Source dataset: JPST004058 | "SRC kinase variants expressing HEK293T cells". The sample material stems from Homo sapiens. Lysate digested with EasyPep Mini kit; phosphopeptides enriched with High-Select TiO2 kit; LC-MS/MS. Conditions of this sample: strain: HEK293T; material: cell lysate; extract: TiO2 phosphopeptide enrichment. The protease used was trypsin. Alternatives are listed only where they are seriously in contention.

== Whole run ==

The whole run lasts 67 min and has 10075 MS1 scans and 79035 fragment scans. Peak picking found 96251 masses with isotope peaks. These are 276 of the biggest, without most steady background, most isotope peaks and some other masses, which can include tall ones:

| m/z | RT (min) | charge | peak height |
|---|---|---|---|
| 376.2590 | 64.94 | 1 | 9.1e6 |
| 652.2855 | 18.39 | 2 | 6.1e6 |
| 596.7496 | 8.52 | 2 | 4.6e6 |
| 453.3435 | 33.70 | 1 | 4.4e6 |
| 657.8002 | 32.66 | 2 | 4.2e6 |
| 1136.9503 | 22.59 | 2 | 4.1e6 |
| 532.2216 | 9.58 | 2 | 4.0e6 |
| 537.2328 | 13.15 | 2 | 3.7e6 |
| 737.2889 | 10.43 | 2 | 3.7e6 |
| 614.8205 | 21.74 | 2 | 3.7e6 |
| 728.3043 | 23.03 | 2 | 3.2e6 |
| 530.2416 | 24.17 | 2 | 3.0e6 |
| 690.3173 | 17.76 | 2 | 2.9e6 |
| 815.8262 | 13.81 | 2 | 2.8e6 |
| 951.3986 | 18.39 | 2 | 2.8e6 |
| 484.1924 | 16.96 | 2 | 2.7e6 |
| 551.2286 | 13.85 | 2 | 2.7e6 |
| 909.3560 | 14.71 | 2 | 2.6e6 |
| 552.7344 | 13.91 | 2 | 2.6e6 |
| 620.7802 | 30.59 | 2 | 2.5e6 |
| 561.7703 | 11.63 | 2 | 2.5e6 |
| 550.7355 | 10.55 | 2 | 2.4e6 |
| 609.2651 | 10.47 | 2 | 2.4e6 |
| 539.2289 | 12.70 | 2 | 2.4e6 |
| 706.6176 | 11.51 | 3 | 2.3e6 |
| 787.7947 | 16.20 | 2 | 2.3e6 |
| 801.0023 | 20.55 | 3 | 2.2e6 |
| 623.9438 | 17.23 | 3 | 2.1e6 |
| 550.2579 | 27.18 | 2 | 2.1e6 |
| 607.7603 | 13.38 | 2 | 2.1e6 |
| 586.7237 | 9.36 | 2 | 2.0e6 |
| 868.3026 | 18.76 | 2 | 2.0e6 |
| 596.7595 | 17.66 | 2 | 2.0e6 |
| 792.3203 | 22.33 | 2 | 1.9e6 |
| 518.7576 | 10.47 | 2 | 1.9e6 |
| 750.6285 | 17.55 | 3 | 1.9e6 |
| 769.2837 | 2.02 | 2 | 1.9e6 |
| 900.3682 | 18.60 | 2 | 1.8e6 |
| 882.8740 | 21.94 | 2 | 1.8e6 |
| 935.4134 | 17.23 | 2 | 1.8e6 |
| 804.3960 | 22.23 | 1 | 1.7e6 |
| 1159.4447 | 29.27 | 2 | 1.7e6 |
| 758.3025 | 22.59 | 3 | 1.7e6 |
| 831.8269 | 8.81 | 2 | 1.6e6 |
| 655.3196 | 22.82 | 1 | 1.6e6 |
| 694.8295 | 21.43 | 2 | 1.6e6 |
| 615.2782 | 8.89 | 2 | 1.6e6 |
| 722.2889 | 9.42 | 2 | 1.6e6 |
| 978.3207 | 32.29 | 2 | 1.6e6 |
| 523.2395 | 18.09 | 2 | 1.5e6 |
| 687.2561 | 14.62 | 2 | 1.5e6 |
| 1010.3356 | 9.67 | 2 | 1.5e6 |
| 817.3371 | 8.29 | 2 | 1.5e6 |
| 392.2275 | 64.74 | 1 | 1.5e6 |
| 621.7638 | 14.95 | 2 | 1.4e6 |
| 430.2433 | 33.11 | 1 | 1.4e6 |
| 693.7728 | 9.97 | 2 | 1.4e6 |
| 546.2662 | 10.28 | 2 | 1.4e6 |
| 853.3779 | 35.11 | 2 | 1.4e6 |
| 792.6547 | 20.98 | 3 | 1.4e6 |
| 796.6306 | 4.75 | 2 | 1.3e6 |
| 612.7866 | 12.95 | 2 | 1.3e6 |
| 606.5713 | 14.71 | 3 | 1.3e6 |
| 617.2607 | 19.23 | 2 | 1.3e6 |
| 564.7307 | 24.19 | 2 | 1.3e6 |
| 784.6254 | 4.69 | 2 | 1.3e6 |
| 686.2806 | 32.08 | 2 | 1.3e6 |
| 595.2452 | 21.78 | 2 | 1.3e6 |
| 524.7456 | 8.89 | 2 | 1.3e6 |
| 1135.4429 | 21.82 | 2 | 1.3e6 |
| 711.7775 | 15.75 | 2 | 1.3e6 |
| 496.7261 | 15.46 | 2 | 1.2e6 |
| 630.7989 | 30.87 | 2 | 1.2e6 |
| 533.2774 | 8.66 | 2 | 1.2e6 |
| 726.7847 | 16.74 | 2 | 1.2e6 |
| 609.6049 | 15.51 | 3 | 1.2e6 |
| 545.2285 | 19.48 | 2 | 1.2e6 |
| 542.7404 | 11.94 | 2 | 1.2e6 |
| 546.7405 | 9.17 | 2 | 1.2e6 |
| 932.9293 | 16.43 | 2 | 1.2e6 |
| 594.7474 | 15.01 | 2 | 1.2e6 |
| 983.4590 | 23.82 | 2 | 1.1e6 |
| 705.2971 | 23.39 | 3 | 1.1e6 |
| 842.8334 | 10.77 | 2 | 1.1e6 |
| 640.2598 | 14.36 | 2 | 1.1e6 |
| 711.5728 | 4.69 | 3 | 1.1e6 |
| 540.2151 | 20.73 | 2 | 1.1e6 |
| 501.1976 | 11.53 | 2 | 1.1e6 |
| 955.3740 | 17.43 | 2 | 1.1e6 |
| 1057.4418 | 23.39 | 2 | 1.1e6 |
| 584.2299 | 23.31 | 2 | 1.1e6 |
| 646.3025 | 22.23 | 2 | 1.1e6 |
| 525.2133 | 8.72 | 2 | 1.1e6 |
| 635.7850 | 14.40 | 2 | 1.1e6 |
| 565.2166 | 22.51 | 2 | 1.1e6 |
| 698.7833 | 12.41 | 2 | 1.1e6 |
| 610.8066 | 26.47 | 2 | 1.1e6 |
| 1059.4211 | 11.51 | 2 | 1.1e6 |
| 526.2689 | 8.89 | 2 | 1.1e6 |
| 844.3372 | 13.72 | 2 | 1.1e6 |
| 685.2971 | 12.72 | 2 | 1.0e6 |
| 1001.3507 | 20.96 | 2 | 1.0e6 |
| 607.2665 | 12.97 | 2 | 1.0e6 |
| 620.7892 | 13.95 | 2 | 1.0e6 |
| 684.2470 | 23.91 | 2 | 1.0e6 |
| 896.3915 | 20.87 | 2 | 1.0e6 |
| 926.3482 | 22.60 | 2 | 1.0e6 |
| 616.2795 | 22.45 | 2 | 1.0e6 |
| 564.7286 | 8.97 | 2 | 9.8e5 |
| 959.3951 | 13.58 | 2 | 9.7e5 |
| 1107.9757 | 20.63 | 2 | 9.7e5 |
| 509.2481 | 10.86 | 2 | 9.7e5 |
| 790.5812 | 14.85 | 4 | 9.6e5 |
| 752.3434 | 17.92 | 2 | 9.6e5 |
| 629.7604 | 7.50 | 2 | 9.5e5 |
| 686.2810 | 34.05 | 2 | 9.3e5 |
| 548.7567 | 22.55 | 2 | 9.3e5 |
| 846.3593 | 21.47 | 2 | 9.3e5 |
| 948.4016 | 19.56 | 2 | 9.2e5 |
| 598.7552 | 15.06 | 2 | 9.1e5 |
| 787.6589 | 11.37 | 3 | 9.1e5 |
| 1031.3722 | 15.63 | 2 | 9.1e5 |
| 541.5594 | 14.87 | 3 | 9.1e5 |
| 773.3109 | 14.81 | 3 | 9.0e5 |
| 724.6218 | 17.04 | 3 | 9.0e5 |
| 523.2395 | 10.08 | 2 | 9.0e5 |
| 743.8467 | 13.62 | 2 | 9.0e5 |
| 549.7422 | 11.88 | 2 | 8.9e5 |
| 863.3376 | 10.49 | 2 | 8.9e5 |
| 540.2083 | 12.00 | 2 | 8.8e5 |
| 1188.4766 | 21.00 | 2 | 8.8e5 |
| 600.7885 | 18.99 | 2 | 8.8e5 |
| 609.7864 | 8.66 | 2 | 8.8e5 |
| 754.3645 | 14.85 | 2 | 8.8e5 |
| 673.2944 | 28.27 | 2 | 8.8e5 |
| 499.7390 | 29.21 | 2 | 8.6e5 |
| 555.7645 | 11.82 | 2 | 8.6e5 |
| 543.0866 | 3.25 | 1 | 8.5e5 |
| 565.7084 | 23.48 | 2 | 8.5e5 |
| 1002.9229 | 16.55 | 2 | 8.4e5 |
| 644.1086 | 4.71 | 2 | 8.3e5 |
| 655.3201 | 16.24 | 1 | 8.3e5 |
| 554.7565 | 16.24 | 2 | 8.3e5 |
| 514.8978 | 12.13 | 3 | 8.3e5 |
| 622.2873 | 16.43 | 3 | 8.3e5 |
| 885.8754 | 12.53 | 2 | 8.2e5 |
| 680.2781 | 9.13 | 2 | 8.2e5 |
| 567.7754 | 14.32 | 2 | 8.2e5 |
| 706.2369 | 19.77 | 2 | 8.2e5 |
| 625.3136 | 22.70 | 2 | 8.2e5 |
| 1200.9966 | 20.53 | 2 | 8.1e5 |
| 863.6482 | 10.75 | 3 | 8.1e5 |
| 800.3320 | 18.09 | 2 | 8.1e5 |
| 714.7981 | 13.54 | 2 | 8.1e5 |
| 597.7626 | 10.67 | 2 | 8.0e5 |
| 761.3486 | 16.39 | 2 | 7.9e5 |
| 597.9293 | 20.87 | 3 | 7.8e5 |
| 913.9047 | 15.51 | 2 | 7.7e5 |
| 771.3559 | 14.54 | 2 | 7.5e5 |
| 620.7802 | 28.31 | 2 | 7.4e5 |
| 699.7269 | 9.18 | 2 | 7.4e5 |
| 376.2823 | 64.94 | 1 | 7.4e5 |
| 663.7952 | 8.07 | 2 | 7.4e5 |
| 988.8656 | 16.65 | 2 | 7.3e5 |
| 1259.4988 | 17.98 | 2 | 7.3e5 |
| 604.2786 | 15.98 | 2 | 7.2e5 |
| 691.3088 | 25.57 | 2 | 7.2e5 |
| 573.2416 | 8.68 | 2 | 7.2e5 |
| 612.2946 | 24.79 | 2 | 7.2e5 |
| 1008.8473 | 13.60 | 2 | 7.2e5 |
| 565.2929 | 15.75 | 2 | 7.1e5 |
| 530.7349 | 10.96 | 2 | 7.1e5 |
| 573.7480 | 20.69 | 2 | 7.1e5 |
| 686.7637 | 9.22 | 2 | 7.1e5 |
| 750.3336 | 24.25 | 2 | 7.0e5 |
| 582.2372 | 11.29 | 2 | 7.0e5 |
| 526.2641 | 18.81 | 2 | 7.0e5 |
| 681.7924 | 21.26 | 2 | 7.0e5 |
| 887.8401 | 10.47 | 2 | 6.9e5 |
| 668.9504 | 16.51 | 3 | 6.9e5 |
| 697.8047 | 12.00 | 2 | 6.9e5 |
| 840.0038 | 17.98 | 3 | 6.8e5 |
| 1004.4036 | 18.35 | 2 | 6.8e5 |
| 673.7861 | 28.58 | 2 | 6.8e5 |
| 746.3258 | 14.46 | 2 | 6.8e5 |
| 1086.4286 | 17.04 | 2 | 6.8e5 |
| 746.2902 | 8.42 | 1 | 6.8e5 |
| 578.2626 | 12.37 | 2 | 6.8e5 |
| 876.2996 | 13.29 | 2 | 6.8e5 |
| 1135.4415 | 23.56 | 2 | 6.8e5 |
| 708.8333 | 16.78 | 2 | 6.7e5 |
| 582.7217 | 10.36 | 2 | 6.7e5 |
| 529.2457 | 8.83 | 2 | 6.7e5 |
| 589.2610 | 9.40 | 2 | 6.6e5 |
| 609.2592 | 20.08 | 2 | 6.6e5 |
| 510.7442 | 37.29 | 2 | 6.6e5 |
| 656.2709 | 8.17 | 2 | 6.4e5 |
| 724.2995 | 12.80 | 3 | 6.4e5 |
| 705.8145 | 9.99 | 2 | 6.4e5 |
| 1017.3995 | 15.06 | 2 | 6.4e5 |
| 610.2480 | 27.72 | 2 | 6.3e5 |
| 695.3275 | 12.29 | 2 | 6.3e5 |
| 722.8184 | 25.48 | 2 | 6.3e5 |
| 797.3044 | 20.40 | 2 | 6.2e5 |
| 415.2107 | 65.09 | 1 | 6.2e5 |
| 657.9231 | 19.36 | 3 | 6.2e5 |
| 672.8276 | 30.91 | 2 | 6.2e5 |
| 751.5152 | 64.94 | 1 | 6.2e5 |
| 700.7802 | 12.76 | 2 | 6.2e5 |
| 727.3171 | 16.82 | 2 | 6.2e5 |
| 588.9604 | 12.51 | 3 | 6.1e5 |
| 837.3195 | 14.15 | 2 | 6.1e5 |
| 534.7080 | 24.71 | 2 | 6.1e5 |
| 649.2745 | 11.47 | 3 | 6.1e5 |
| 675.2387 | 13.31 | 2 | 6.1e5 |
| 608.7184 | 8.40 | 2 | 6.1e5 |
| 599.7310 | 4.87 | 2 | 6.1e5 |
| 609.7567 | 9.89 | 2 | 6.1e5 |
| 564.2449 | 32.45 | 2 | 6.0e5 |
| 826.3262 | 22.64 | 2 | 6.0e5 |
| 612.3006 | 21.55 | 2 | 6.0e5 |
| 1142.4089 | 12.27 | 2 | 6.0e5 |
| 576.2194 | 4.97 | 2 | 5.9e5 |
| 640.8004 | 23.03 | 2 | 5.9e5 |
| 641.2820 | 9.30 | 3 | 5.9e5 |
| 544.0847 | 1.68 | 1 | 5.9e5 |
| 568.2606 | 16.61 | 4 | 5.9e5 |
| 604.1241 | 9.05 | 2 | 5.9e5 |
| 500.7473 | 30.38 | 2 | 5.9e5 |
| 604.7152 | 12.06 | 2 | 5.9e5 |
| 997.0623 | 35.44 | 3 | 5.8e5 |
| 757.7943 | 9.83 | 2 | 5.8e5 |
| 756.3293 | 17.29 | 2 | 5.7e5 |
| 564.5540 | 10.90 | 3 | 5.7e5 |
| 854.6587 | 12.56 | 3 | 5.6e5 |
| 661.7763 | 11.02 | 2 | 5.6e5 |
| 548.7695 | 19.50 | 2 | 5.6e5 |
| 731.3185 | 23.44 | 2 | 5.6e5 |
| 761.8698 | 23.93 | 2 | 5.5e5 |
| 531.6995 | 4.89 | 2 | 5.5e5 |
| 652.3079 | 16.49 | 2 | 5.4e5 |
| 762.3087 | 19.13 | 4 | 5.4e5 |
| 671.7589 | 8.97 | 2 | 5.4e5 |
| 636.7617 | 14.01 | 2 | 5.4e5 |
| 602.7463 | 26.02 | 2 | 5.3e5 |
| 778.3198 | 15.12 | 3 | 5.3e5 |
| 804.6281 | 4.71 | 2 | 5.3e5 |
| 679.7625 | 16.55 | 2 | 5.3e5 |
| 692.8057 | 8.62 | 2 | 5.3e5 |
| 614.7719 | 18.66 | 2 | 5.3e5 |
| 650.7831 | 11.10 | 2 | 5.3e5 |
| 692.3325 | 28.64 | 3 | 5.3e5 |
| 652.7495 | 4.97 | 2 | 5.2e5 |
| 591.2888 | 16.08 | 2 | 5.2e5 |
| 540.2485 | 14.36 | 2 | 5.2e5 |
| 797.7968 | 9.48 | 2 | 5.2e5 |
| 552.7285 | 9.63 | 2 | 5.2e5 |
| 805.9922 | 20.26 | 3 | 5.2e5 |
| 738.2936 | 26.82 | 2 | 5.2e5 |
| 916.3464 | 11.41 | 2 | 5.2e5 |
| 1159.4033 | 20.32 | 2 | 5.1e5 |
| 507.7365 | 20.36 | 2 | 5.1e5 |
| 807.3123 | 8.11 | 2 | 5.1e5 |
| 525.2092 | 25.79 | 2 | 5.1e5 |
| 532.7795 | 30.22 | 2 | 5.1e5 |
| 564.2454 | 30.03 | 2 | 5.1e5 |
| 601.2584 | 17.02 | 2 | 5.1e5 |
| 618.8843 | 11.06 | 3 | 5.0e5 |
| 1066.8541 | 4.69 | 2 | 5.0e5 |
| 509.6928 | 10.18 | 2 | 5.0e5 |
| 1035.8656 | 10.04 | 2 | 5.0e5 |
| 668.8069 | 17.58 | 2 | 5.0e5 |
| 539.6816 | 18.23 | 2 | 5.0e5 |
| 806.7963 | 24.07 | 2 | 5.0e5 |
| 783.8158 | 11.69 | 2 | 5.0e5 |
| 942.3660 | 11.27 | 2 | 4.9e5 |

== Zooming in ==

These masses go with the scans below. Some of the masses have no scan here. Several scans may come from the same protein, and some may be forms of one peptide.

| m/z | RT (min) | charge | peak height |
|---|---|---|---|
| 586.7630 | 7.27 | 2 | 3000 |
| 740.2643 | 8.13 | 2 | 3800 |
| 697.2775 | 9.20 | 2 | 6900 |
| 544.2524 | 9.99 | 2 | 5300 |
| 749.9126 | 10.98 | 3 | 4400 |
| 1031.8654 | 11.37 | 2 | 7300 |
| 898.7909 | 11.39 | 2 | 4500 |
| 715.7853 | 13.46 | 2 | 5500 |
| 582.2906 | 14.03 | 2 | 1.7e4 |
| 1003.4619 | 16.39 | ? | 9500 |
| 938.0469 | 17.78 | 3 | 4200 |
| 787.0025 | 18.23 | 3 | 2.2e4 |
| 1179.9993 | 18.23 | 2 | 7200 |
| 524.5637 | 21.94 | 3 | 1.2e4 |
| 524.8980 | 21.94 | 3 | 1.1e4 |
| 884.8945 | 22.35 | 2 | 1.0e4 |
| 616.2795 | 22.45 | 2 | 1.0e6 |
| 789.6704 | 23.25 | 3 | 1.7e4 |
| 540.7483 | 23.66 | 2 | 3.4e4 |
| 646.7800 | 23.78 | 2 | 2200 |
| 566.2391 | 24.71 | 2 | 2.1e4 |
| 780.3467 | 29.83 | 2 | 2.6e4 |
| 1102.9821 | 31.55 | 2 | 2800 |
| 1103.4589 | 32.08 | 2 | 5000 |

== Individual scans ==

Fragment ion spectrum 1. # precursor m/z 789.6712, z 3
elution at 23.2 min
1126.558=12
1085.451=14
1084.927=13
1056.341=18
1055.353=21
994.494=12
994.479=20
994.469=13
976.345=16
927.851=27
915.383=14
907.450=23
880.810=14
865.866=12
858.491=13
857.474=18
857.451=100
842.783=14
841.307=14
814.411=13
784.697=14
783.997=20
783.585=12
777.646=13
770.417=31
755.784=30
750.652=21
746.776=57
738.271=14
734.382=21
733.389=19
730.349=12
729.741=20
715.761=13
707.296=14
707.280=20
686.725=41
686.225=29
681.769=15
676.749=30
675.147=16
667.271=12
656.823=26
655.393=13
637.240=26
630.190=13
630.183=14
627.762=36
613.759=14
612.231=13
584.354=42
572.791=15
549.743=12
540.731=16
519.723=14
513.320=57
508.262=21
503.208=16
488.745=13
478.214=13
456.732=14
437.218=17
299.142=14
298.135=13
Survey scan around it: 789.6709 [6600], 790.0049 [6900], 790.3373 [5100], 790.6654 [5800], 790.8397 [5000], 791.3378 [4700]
What it could be:
  S[+79.9663]VSESHTSC[+57.0215]PAESASDAAPLQR	low, 40%
  SVS[+79.9663]ESHTSC[+57.0215]PAESASDAAPLQR	very low, 20%
  SVSES[+79.9663]HTSC[+57.0215]PAESASDAAPLQR	very low, 15%
  SVSESHT[+79.9663]SC[+57.0215]PAESASDAAPLQR	very low, 5%
  another sequence or form	very low, 20%
Localization is not certain.
Assigned peaks (top candidate):
  508.262 y10++
  513.320 y4
  572.791 y11++
  584.354 y5
  612.231 b11++
  627.762 b12-H3PO4++
  655.393 y6
  656.823 y13++
  676.749 b12++
  746.776 b14-H2O++
  755.784 b14++
  770.417 y7
  783.997 prec-NH3+++
  857.451 y8
  927.851 b18++
  1055.353 b9
  1126.558 y11-H2O

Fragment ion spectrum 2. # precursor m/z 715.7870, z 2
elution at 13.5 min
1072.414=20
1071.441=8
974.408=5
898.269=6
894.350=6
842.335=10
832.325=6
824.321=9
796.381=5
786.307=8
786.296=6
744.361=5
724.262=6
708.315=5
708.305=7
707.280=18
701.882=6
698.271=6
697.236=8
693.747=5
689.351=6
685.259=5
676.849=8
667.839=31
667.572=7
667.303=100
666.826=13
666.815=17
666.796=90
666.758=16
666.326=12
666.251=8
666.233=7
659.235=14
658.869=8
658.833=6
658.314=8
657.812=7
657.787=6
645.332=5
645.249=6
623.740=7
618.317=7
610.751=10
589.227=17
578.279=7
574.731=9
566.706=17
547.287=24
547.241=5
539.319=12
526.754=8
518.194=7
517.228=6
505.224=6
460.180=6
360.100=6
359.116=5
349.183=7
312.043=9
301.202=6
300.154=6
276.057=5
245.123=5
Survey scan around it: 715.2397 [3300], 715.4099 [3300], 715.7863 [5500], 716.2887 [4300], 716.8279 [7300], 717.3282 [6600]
What it could be:
  LADC[+57.0215]EQS[+79.9663]PTSSR	high, 98%
Assigned peaks:
  245.123 y2-NH3
  300.154 b3
  349.183 y3
  460.180 b4
  517.228 y9-H3PO4++
  547.287 y5
  574.731 y10-H3PO4++
  589.227 b5
  659.235 y11++
  666.796 prec-H3PO4++
  667.303 prec-H3PO4++ M+1
  707.280 prec-NH3++
  744.361 y7-H3PO4
  786.307 b7-H3PO4
  824.321 y7-H2O
  842.335 y7
  1071.441 b10-H3PO4

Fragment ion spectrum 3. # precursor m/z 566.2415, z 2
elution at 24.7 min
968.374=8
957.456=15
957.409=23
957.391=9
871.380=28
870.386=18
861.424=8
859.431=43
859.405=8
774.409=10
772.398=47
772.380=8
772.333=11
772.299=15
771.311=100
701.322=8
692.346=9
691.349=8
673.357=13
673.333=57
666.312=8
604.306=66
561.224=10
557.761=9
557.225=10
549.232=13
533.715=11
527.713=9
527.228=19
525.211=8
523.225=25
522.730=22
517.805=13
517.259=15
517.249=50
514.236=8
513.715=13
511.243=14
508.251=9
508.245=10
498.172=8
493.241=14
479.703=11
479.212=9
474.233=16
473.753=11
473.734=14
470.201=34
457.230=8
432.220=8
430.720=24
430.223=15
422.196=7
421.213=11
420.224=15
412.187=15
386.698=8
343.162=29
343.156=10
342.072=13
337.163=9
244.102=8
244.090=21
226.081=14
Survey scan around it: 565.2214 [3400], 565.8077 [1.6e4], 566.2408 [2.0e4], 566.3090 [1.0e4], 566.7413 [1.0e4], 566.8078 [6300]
What it could be:
  SSSVS[+79.9663]PSSWK	fairly high, 95%
Assigned peaks:
  244.090 b3-H2O
  337.163 y6-H3PO4++
  343.162 b4-H2O
  386.698 y7-H3PO4++
  420.224 y3
  430.223 y8-H3PO4++
  470.201 y8-H2O++
  473.734 y9-H3PO4++
  474.233 y9-H3PO4++ M+1
  479.212 y8++
  513.715 y9-H2O++
  517.249 prec-H3PO4++
  522.730 y9++
  557.225 prec-H2O++
  604.306 y5
  673.333 y6-H3PO4
  701.322 b8-H3PO4
  771.311 y6
  772.398 y7-H3PO4
  859.431 y8-H3PO4
  870.386 y7
  957.409 y8

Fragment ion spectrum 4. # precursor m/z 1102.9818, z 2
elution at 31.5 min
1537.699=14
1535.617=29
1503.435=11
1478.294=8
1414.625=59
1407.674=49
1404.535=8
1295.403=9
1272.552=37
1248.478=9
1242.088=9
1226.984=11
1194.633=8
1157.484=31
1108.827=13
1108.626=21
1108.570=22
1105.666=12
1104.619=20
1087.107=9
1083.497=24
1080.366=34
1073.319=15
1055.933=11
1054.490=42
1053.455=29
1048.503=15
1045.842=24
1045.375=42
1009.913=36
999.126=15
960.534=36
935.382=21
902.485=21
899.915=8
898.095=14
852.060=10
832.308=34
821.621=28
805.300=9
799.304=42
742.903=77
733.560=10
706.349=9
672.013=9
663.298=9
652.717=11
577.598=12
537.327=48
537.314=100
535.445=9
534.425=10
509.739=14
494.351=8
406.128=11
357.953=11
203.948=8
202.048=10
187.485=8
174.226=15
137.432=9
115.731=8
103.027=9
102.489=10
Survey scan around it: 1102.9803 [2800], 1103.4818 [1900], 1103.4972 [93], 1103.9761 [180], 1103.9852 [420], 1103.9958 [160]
What it could be:
  APEEGDAEVMQLGSSS[+79.9663]PPPAR	low, 50%
  APEEGDAEVMQLGS[+79.9663]SSPPPAR	very low, 25%
  APEEGDAEVMQLGSS[+79.9663]SPPPAR	very low, 10%
Localization is not certain.
Assigned peaks (top candidate):
  537.314 y5
  799.304 b8
  935.382 y9
  1009.913 y19-H2O++
  1048.503 y10
  1157.484 b11
  1414.625 b14

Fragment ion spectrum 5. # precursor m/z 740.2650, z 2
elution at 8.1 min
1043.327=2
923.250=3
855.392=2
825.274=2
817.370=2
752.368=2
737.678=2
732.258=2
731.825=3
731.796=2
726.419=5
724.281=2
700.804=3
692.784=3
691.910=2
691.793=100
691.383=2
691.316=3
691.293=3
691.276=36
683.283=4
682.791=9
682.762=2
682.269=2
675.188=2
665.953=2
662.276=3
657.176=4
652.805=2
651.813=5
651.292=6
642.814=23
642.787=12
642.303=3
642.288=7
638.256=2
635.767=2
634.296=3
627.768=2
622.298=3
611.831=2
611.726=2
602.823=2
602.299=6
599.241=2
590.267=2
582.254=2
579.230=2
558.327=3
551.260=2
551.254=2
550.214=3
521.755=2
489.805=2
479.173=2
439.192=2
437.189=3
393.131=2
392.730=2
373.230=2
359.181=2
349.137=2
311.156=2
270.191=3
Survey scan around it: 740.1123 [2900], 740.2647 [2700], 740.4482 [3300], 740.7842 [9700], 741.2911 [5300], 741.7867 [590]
What it could be: none found

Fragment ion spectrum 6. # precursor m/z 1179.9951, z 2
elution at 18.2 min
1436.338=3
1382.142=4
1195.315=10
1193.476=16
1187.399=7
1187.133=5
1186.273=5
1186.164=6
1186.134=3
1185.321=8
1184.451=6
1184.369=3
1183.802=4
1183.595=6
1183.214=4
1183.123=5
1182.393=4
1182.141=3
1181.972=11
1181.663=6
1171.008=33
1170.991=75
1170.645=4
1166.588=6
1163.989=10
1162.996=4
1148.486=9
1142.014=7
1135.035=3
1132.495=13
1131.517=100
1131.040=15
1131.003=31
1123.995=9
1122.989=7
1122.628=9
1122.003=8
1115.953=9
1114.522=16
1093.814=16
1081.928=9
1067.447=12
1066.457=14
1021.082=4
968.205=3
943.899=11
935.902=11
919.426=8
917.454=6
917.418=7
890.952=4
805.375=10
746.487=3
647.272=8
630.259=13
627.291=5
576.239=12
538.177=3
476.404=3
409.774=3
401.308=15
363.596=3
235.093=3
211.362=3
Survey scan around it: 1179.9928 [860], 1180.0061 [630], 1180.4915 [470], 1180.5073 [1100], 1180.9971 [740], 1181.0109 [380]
What it could be:
  EVMESAVGNSSGSGQNEES[+79.9663]PRK	fairly high, 90%
Assigned peaks:
  576.239 b5
  647.272 b6
  917.418 b9
  935.902 y18++
  1067.447 y8
  1131.003 prec-H3PO4++
  1148.486 b12
  1170.991 prec-H2O++
  1193.476 y10-H2O

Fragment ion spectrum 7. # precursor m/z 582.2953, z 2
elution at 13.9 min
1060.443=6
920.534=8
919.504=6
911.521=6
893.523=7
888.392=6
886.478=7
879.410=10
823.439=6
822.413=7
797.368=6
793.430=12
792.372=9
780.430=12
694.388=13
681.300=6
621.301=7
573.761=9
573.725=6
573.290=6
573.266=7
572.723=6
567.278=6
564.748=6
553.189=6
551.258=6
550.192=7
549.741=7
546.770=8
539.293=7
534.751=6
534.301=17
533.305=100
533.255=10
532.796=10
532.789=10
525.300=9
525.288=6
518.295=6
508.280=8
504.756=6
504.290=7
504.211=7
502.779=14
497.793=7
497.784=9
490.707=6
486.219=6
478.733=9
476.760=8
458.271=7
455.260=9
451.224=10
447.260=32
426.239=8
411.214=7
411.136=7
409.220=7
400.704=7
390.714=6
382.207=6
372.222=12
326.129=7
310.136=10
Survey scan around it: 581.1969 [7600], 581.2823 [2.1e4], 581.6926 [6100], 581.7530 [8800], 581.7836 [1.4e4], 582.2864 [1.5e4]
What it could be:
  ATLS[+79.9663]NPKPQK	fairly high, 95%
Assigned peaks:
  372.222 y3
  447.260 y8-H3PO4++
  497.784 y9-H3PO4++
  533.305 prec-H3PO4++
  546.770 y9++
  550.192 b5-NH3
  573.290 prec-H2O++
  694.388 b7-H3PO4
  780.430 y7-H3PO4
  792.372 b7
  893.523 y8-H3PO4
  919.504 b9-H3PO4

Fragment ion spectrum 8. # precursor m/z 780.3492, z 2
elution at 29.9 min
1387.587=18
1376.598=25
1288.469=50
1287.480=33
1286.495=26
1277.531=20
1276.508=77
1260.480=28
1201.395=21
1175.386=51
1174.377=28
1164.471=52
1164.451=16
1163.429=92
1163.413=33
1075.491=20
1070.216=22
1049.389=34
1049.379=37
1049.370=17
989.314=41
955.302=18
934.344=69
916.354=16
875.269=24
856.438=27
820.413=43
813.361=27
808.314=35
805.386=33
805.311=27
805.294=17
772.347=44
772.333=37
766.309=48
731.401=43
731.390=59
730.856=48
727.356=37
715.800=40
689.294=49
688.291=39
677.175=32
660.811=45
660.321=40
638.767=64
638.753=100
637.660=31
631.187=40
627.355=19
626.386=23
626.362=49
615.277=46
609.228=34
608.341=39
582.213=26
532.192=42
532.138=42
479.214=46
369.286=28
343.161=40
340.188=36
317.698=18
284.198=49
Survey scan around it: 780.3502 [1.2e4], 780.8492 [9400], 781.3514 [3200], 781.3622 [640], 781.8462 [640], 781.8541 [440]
What it could be:
  ALVINDEC[+57.0215]Y[+79.9663]QVR	high, 99%
Assigned peaks:
  284.198 b3
  343.161 int. IND
  582.213 y8++
  608.341 b6-H2O
  626.362 b6
  638.753 y9++
  688.291 y10++
  805.311 y5
  916.354 y6-H2O
  934.344 y6
  1049.379 y7
  1163.413 y8
  1276.508 y9
  1286.495 b10

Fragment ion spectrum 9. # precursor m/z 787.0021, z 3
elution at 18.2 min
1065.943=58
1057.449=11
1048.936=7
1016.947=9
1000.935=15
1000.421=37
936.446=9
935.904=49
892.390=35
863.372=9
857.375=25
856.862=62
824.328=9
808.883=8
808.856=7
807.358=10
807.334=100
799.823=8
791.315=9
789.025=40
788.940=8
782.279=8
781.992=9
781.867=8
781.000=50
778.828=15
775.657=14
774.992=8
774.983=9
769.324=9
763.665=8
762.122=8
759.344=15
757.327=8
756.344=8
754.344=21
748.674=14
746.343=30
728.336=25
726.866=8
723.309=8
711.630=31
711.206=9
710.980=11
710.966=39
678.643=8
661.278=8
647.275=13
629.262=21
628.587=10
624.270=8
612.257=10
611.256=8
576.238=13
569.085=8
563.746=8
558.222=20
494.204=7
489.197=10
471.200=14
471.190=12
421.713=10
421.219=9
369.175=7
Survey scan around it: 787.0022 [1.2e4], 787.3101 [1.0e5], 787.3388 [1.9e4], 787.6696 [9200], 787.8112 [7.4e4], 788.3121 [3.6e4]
Same neutral mass as scan 6, in a different charge state and at about the same time. Recurring here: that scan's b5, b6 and y18++.
What it could be:
  EVMESAVGNSSGSGQNEES[+79.9663]PRK	medium, 75%
  EVMESAVGNSSGS[+79.9663]GQNEESPRK	very low, 5%
  another sequence or form	very low, 20%
Localization is not certain.
Assigned peaks (top candidate):
  421.219 y7-H3PO4++
  471.190 b4-H2O
  489.197 b4
  558.222 b5-H2O
  576.238 b5
  629.262 b6-H2O
  647.275 b6
  710.966 y20+++
  728.336 b7-H2O
  746.343 b7
  754.344 prec-H3PO4+++
  778.828 y14++
  781.000 prec-H2O+++
  807.334 y15++
  856.862 y16++
  892.390 y17++
  935.904 y18++
  1000.421 y19++
  1016.947 y20-H3PO4++
  1057.449 y20-NH3++
  1065.943 y20++

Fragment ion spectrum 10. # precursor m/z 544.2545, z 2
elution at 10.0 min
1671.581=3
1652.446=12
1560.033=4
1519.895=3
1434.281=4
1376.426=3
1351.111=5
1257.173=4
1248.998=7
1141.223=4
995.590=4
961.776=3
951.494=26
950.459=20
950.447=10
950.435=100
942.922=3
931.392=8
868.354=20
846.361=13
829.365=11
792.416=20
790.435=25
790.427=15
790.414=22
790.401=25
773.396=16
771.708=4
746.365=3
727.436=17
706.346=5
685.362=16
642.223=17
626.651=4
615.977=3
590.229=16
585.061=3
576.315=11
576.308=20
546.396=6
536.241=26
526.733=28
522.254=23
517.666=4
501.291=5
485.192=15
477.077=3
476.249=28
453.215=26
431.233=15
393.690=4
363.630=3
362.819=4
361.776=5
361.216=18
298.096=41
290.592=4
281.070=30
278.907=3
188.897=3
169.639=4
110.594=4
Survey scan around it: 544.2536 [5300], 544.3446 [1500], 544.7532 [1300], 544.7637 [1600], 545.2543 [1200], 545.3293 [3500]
What it could be:
  HC[+57.0215]SQVDSVR	fairly high, 95%
Assigned peaks:
  298.096 b2
  361.216 y3
  476.249 y4
  685.362 y6-H2O
  790.401 y7
  950.435 y8

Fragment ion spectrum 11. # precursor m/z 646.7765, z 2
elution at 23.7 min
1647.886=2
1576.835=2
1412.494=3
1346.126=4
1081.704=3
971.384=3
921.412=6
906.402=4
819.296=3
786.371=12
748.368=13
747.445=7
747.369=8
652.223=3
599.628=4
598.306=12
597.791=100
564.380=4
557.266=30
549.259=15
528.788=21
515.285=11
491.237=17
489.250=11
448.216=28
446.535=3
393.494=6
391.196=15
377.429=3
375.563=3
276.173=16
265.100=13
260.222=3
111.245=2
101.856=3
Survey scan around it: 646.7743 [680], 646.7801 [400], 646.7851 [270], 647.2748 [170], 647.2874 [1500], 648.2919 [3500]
What it could be:
  [-17.0265]-QPLSPS[+79.9663]ATGDTR	low, 45%
  [-17.0265]-QPLS[+79.9663]PSATGDTR	low, 40%
Localization is not certain.
Assigned peaks (top candidate):
  391.196 y3
  448.216 y4
  549.259 y5
  597.791 prec-H3PO4++
  747.369 b8-H3PO4
  786.371 y8-H3PO4
  971.384 y9

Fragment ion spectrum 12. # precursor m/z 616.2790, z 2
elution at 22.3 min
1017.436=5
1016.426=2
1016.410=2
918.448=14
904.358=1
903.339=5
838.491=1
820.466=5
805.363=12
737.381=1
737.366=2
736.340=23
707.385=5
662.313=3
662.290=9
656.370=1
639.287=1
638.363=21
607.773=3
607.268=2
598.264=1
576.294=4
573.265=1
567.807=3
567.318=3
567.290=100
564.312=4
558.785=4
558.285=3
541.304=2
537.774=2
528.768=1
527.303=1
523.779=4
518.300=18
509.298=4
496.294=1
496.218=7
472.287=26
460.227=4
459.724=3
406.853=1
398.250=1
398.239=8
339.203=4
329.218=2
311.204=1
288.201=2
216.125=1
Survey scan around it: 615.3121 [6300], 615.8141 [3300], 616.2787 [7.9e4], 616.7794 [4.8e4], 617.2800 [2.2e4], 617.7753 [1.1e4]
What it could be:
  SKLS[+79.9663]PS[+79.9663]PSLR	high, 99%
Assigned peaks:
  288.201 y2
  311.204 b3-H2O
  329.218 b3
  398.239 b4-H3PO4
  459.724 y8-H3PO4++
  472.287 y4
  496.218 b4
  523.779 y9-H3PO4++
  541.304 y5-H3PO4
  567.290 prec-H3PO4++
  607.268 prec-H2O++
  607.773 prec-NH3++
  638.363 y6-H3PO4
  639.287 y5
  662.290 b6-H3PO4
  736.340 y6
  805.363 y7-H3PO4
  903.339 y7
  918.448 y8-H3PO4
  1016.426 y8

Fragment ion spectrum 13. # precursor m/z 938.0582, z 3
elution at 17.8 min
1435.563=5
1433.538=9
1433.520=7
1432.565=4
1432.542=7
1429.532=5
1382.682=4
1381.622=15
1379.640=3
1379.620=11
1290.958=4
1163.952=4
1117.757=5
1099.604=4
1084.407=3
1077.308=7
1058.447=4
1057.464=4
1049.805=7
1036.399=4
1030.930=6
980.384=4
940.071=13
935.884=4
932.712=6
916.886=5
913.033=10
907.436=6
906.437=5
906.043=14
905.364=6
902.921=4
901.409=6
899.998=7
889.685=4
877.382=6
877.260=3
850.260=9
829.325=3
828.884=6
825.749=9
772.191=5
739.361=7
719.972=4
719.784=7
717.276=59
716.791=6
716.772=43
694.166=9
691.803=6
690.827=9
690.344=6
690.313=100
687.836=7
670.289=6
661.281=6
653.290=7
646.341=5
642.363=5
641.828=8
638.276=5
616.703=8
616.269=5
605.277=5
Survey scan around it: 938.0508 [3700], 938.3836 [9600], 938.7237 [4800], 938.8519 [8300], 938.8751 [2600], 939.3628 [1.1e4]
What it could be: unassigned

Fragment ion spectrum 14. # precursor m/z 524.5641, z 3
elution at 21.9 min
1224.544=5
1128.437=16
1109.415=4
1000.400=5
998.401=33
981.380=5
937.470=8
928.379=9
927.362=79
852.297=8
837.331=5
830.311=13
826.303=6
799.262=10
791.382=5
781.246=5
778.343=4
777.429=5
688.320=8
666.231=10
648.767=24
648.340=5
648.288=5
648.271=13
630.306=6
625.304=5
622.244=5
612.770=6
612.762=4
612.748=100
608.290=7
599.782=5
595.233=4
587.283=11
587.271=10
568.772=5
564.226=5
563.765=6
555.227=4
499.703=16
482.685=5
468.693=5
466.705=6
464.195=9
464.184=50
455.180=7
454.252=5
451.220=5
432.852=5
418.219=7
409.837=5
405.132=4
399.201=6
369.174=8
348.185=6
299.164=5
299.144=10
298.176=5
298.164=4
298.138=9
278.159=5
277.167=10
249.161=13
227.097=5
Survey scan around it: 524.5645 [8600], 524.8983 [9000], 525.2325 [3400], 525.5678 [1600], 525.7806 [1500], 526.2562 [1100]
What it could be:
  IYAPEAPY[+79.9663]TSHDK	high, 99%
Assigned peaks:
  249.161 a2
  298.138 int. APE
  399.201 y3
  455.180 y7-H2O++
  464.184 y7++
  499.703 y8++
  555.227 y9-H2O++
  564.226 y9++
  587.283 y5
  612.748 y10++
  648.271 y11++
  666.231 int. PY[+79.9663]TSH
  830.311 y6
  927.362 y7
  981.380 y8-NH3
  998.401 y8

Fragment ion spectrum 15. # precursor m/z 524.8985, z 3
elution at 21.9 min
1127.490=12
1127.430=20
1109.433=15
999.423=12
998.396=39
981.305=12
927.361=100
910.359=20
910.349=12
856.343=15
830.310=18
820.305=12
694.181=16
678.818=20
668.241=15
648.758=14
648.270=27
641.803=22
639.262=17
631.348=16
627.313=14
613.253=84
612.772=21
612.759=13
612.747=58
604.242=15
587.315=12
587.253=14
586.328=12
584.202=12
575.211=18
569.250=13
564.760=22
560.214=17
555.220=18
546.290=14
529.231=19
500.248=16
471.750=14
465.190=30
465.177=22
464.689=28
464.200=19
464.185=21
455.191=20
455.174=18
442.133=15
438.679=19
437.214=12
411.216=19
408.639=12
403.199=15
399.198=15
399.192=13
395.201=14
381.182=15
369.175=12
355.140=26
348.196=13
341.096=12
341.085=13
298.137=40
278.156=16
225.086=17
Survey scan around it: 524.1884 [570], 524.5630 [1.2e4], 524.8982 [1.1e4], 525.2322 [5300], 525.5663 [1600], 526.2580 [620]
What it could be:
  IYAPEAPY[+79.9663]TSHDK with an M+1 precursor	fairly high, 85%
  another sequence or form	very low, 15%
Assigned peaks:
  298.137 int. APE
  348.196 b3
  369.175 int. APEA
  381.182 y3-H2O
  399.198 y3
  455.174 y7-H2O++
  464.185 y7++
  464.689 y7++ M+1
  465.190 y7++ M+2
  555.220 y9-H2O++
  604.242 y10-NH3++
  612.747 y10++
  613.253 y10++ M+1
  627.313 b6-H2O
  639.262 y11-H2O++
  648.270 y11++
  830.310 y6
  927.361 y7
  998.396 y8
  1109.433 y9-H2O
  1127.430 y9

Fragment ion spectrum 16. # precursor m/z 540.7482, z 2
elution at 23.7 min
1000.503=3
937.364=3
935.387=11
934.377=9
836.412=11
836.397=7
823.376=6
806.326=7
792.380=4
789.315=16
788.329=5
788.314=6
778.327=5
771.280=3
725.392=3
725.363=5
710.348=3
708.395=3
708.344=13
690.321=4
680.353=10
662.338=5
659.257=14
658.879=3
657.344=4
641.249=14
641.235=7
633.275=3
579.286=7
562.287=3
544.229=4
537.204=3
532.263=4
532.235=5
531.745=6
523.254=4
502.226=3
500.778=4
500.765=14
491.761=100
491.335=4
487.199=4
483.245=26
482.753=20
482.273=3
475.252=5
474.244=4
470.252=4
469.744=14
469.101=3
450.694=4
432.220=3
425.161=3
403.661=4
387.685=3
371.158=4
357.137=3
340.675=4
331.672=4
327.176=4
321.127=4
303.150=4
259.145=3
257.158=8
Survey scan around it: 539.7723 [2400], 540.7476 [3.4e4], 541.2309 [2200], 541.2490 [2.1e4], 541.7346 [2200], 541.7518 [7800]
What it could be:
  RTS[+79.9663]FSFQK	fairly high, 85%
  RT[+79.9663]SFSFQK	very low, 10%
Localization is not certain.
Assigned peaks (top candidate):
  321.127 b5-H2O++
  327.176 b3-H3PO4
  403.661 b6++
  425.161 b3
  474.244 b4-H3PO4
  491.761 prec-H3PO4++
  531.745 prec-H2O++
  532.235 prec-NH3++
  641.249 b5-H2O
  659.257 b5
  708.344 b6-H3PO4
  725.363 y6-H3PO4
  778.327 a6
  788.314 b6-H2O
  806.326 b6
  836.412 b7-H3PO4
  934.377 b7

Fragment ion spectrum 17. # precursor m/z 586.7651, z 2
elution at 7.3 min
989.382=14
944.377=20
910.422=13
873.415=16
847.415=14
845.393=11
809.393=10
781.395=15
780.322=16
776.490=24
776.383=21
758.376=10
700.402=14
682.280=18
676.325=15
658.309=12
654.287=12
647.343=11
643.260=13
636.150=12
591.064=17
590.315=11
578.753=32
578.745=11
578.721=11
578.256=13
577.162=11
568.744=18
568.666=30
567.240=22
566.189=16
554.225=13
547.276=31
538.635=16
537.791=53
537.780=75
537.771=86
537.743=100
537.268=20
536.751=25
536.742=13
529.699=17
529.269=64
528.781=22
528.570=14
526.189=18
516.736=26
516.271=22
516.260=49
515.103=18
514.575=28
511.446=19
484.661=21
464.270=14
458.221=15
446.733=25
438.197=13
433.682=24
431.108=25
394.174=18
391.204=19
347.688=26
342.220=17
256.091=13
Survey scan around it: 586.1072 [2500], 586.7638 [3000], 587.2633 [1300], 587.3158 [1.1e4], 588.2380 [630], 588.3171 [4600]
What it could be:
  KTS[+79.9663]EGVTNEK	medium, 70%
  KT[+79.9663]SEGVTNEK	very low, 20%
Localization is not certain.
Assigned peaks (top candidate):
  526.189 b4
  537.771 prec-H3PO4++
  566.189 b5-NH3
  578.256 prec-NH3++
  590.315 y5
  647.343 y6
  654.287 a6
  682.280 b6
  758.376 y7-H2O
  776.383 y7
  845.393 y8-H3PO4

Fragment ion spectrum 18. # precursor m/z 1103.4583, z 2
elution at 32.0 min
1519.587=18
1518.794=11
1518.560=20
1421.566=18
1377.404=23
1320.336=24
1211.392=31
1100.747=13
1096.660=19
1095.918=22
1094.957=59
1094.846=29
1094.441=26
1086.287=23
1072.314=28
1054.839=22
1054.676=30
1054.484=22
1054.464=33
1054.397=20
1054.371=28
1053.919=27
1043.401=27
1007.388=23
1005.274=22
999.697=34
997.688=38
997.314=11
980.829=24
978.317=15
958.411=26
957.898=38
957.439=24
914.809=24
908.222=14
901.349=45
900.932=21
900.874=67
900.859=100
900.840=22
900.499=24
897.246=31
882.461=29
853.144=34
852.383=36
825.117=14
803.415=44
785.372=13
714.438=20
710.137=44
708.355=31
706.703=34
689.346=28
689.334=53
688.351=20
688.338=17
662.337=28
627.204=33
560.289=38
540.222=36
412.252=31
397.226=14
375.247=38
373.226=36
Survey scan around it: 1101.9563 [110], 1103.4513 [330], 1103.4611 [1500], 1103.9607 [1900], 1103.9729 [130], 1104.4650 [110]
What it could be:
  EYIPGQPPLS[+79.9663]QSSDSS[+79.9663]PTR	very low, 20%
  EYIPGQPPLSQS[+79.9663]SDSS[+79.9663]PTR	very low, 15%
  EYIPGQPPLSQSS[+79.9663]DSS[+79.9663]PTR	very low, 10%
  EYIPGQPPLS[+79.9663]QSS[+79.9663]DSSPTR	very low, 5%
  another sequence or form	low, 50%
Localization is not certain.
Assigned peaks (top candidate):
  373.226 y3
  540.222 y4
  688.338 b6
  785.372 b7
  900.859 y16++
  1054.464 prec-H3PO4++
  1094.441 prec-H2O++
  1094.957 prec-NH3++
  1211.392 y10
  1518.560 y13

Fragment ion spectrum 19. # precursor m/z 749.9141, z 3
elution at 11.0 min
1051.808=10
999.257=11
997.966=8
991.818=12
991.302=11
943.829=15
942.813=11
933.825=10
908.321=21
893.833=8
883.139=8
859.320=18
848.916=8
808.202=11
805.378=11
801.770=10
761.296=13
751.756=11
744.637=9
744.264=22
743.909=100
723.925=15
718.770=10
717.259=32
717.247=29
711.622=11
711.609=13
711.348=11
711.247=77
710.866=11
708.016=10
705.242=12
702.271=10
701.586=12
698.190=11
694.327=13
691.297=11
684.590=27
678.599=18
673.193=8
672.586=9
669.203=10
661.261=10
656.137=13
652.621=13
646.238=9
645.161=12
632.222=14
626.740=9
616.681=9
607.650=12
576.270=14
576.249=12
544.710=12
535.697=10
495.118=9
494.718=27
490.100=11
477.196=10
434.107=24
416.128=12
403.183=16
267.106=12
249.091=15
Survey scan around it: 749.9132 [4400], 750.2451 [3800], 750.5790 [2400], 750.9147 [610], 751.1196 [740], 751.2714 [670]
What it could be:
  EHS[+79.9663]PDS[+79.9663]DAYNS[+79.9663]GDDKNEK	very low, 30%
  EHS[+79.9663]PDSDAY[+79.9663]NS[+79.9663]GDDKNEK	very low, 5%
  another sequence or form	medium, 65%
Localization is not certain.
Assigned peaks (top candidate):
  267.106 b2
  403.183 y7++
  434.107 b3
  494.718 y9-H3PO4++
  576.249 y10-H3PO4++
  673.193 b11-H3PO4++
  717.247 prec-H3PO4+++
  743.909 prec-H2O+++
  801.770 y13++
  805.378 y7
  808.202 b13++
  991.302 y16++
  999.257 b8

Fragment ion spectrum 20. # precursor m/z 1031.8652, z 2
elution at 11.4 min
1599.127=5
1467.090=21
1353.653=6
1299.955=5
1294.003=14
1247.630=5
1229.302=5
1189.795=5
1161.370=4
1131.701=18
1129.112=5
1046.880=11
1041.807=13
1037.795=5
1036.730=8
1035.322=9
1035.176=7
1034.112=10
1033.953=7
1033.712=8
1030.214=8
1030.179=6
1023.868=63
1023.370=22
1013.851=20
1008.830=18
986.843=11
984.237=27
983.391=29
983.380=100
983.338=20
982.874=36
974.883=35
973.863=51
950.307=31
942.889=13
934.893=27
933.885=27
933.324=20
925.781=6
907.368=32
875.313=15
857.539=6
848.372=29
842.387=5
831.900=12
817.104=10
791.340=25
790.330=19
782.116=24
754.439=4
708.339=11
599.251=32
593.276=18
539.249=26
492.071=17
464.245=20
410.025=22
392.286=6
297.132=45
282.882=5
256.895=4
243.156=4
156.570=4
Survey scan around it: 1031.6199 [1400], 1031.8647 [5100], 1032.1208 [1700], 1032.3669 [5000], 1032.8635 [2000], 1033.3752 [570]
What it could be: no confident match

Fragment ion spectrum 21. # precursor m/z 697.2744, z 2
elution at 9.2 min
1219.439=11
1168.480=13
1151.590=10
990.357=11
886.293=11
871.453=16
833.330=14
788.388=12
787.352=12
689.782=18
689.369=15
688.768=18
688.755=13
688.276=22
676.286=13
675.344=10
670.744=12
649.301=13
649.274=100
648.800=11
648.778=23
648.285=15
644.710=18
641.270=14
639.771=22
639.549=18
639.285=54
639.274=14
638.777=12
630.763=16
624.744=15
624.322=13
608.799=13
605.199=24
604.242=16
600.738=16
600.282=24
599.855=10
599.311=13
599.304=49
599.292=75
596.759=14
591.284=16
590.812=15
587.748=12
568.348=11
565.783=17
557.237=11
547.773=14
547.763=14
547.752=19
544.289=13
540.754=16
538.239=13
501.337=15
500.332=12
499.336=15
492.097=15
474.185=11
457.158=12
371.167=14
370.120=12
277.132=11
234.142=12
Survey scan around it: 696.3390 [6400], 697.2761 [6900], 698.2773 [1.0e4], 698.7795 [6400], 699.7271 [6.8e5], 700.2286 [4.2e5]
What it could be:
  NTEESS[+79.9663]S[+79.9663]PVRK	medium, 65%
  NTEES[+79.9663]SS[+79.9663]PVRK	very low, 20%
  another sequence or form	very low, 15%
Localization is not certain.
Assigned peaks (top candidate):
  457.158 b4-NH3
  474.185 b4
  499.336 y4
  568.348 y5-H3PO4
  648.285 prec-H3PO4++
  649.301 y5-NH3
  688.276 prec-H2O++
  688.755 prec-NH3++
  833.330 y6

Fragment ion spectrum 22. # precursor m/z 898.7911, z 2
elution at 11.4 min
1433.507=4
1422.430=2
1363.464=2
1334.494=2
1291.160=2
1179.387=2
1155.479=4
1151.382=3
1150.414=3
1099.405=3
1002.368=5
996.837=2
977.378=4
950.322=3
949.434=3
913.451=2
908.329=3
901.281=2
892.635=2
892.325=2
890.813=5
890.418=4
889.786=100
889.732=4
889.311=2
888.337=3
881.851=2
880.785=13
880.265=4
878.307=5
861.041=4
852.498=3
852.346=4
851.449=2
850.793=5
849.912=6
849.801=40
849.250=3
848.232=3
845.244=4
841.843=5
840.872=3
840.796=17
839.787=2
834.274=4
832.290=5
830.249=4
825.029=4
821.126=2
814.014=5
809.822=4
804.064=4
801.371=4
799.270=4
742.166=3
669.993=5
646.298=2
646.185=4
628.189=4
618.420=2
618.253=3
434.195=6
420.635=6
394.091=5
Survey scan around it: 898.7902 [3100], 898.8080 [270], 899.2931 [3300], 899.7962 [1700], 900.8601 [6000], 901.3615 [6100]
What it could be:
  EHS[+79.9663]PDSDAY[+79.9663]NSGDDK	medium, 80%
  EHS[+79.9663]PDSDAYNS[+79.9663]GDDK	very low, 5%
  another sequence or form	very low, 15%
Localization is not certain.
Assigned peaks (top candidate):
  434.195 y4
  646.185 b5
  830.249 b7-H2O
  834.274 y14++
  848.232 b7
  849.801 prec-H3PO4++
  878.307 y7
  889.786 prec-H2O++
  901.281 b8-H2O
  1151.382 y10
  1363.464 y12

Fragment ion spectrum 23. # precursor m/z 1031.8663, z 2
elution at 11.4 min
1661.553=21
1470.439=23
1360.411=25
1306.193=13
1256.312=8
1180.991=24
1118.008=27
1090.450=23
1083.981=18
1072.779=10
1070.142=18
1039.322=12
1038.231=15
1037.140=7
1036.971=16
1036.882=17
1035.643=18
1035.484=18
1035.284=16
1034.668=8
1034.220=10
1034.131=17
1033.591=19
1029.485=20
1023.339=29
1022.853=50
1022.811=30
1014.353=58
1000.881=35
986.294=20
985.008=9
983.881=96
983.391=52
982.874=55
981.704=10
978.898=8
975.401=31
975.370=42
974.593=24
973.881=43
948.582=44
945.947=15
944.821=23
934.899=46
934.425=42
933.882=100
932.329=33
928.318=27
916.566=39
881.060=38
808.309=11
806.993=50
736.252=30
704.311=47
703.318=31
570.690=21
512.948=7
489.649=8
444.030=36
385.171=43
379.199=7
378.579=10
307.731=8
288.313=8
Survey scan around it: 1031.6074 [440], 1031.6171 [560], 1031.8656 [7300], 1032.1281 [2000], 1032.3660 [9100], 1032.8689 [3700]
What it could be:
  VTSDYHS[+79.9663]GSSSS[+79.9663]DEETSK	very low, 20%
  VTSDYHS[+79.9663]GSSSSDEETS[+79.9663]K	very low, 10%
  VTSDYHS[+79.9663]GSSS[+79.9663]SDEETSK	very low, 10%
  VTSDYHS[+79.9663]GSSSSDEET[+79.9663]SK	very low, 5%
  another sequence or form	low, 55%
Localization is not certain.
Assigned peaks (top candidate):
  385.171 b4-H2O
  703.318 b6
  982.874 prec-H3PO4++
  1014.353 b9
  1022.853 prec-H2O++
  1023.339 prec-NH3++
  1090.450 b11-H3PO4
  1360.411 y12
  1470.439 b13

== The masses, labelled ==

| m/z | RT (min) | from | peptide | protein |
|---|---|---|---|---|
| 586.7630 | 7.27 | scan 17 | KTS[+79.9663]EGVTNEK (site uncertain) | FKBP5 |
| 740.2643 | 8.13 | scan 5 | unknown | - |
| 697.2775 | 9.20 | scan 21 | NTEESS[+79.9663]S[+79.9663]PVRK (site uncertain) | ZC3H13 |
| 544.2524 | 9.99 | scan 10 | HC[+57.0215]SQVDSVR | CTTN |
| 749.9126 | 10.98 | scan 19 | EHS[+79.9663]PDS[+79.9663]DAYNS[+79.9663]GDDKNEK (only a guess) | ZC3H13, if the peptide is right |
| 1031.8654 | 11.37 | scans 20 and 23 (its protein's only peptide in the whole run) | VTSDYHS[+79.9663]GSSSS[+79.9663]DEETSK (only a guess) | BTG3, if the peptide is right (rests on one peptide) |
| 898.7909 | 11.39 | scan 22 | EHS[+79.9663]PDSDAY[+79.9663]NSGDDK (site uncertain) | ZC3H13 |
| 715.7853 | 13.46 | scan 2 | LADC[+57.0215]EQS[+79.9663]PTSSR | CELSR1 |
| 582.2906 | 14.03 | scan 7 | ATLS[+79.9663]NPKPQK | CHAMP1 |
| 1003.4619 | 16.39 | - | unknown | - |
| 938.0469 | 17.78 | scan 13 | unknown | - |
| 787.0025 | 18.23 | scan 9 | EVMESAVGNSSGSGQNEES[+79.9663]PRK (uncertain) | FBXO28, if the peptide is right |
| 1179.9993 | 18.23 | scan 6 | EVMESAVGNSSGSGQNEES[+79.9663]PRK | FBXO28 |
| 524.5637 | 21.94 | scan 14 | IYAPEAPY[+79.9663]TSHDK | PDS5A |
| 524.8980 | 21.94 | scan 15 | IYAPEAPY[+79.9663]TSHDK with an M+1 precursor | PDS5A |
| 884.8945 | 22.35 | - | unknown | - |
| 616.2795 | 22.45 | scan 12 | SKLS[+79.9663]PS[+79.9663]PSLR | ZC3H13 |
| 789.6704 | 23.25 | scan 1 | S[+79.9663]VSESHTSC[+57.0215]PAESASDAAPLQR (only a guess) | TBC1D22A, if the peptide is right |
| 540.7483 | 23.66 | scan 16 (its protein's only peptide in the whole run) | RTS[+79.9663]FSFQK (site uncertain) | MAPKAP1 (rests on one peptide) |
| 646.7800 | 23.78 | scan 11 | [-17.0265]-QPLSPS[+79.9663]ATGDTR (site uncertain) | KRBA1 |
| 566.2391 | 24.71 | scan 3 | SSSVS[+79.9663]PSSWK | CHAMP1 |
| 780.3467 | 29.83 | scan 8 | ALVINDEC[+57.0215]Y[+79.9663]QVR | PDS5A |
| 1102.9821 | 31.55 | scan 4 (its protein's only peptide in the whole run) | APEEGDAEVMQLGSSS[+79.9663]PPPAR (site uncertain) | PWWP2B (rests on one peptide) |
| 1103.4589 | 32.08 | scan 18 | EYIPGQPPLS[+79.9663]QSSDSS[+79.9663]PTR (only a guess) | EPRS1, if the peptide is right |

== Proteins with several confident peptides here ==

- Scans 3 and 7: 2 peptides of Chromosome alignment-maintaining phosphoprotein 1 (CHAMP1, Q96JM3). These scans cover residues 220-229 and 372-381 of its 812 residues.
- Scans 8, 14 and 15: 2 peptides of Sister chromatid cohesion protein PDS5 homolog A (PDS5A, Q29RF7). These scans cover residues 100-112 and 918-929 of its 1337 residues.
- Scans 12, 21 and 22: 3 peptides of Zinc finger CCCH domain-containing protein 13 (ZC3H13, Q5T200). These scans cover residues 104-114, 204-213 and 843-857 of its 1668 residues. Scan 19 may belong here too.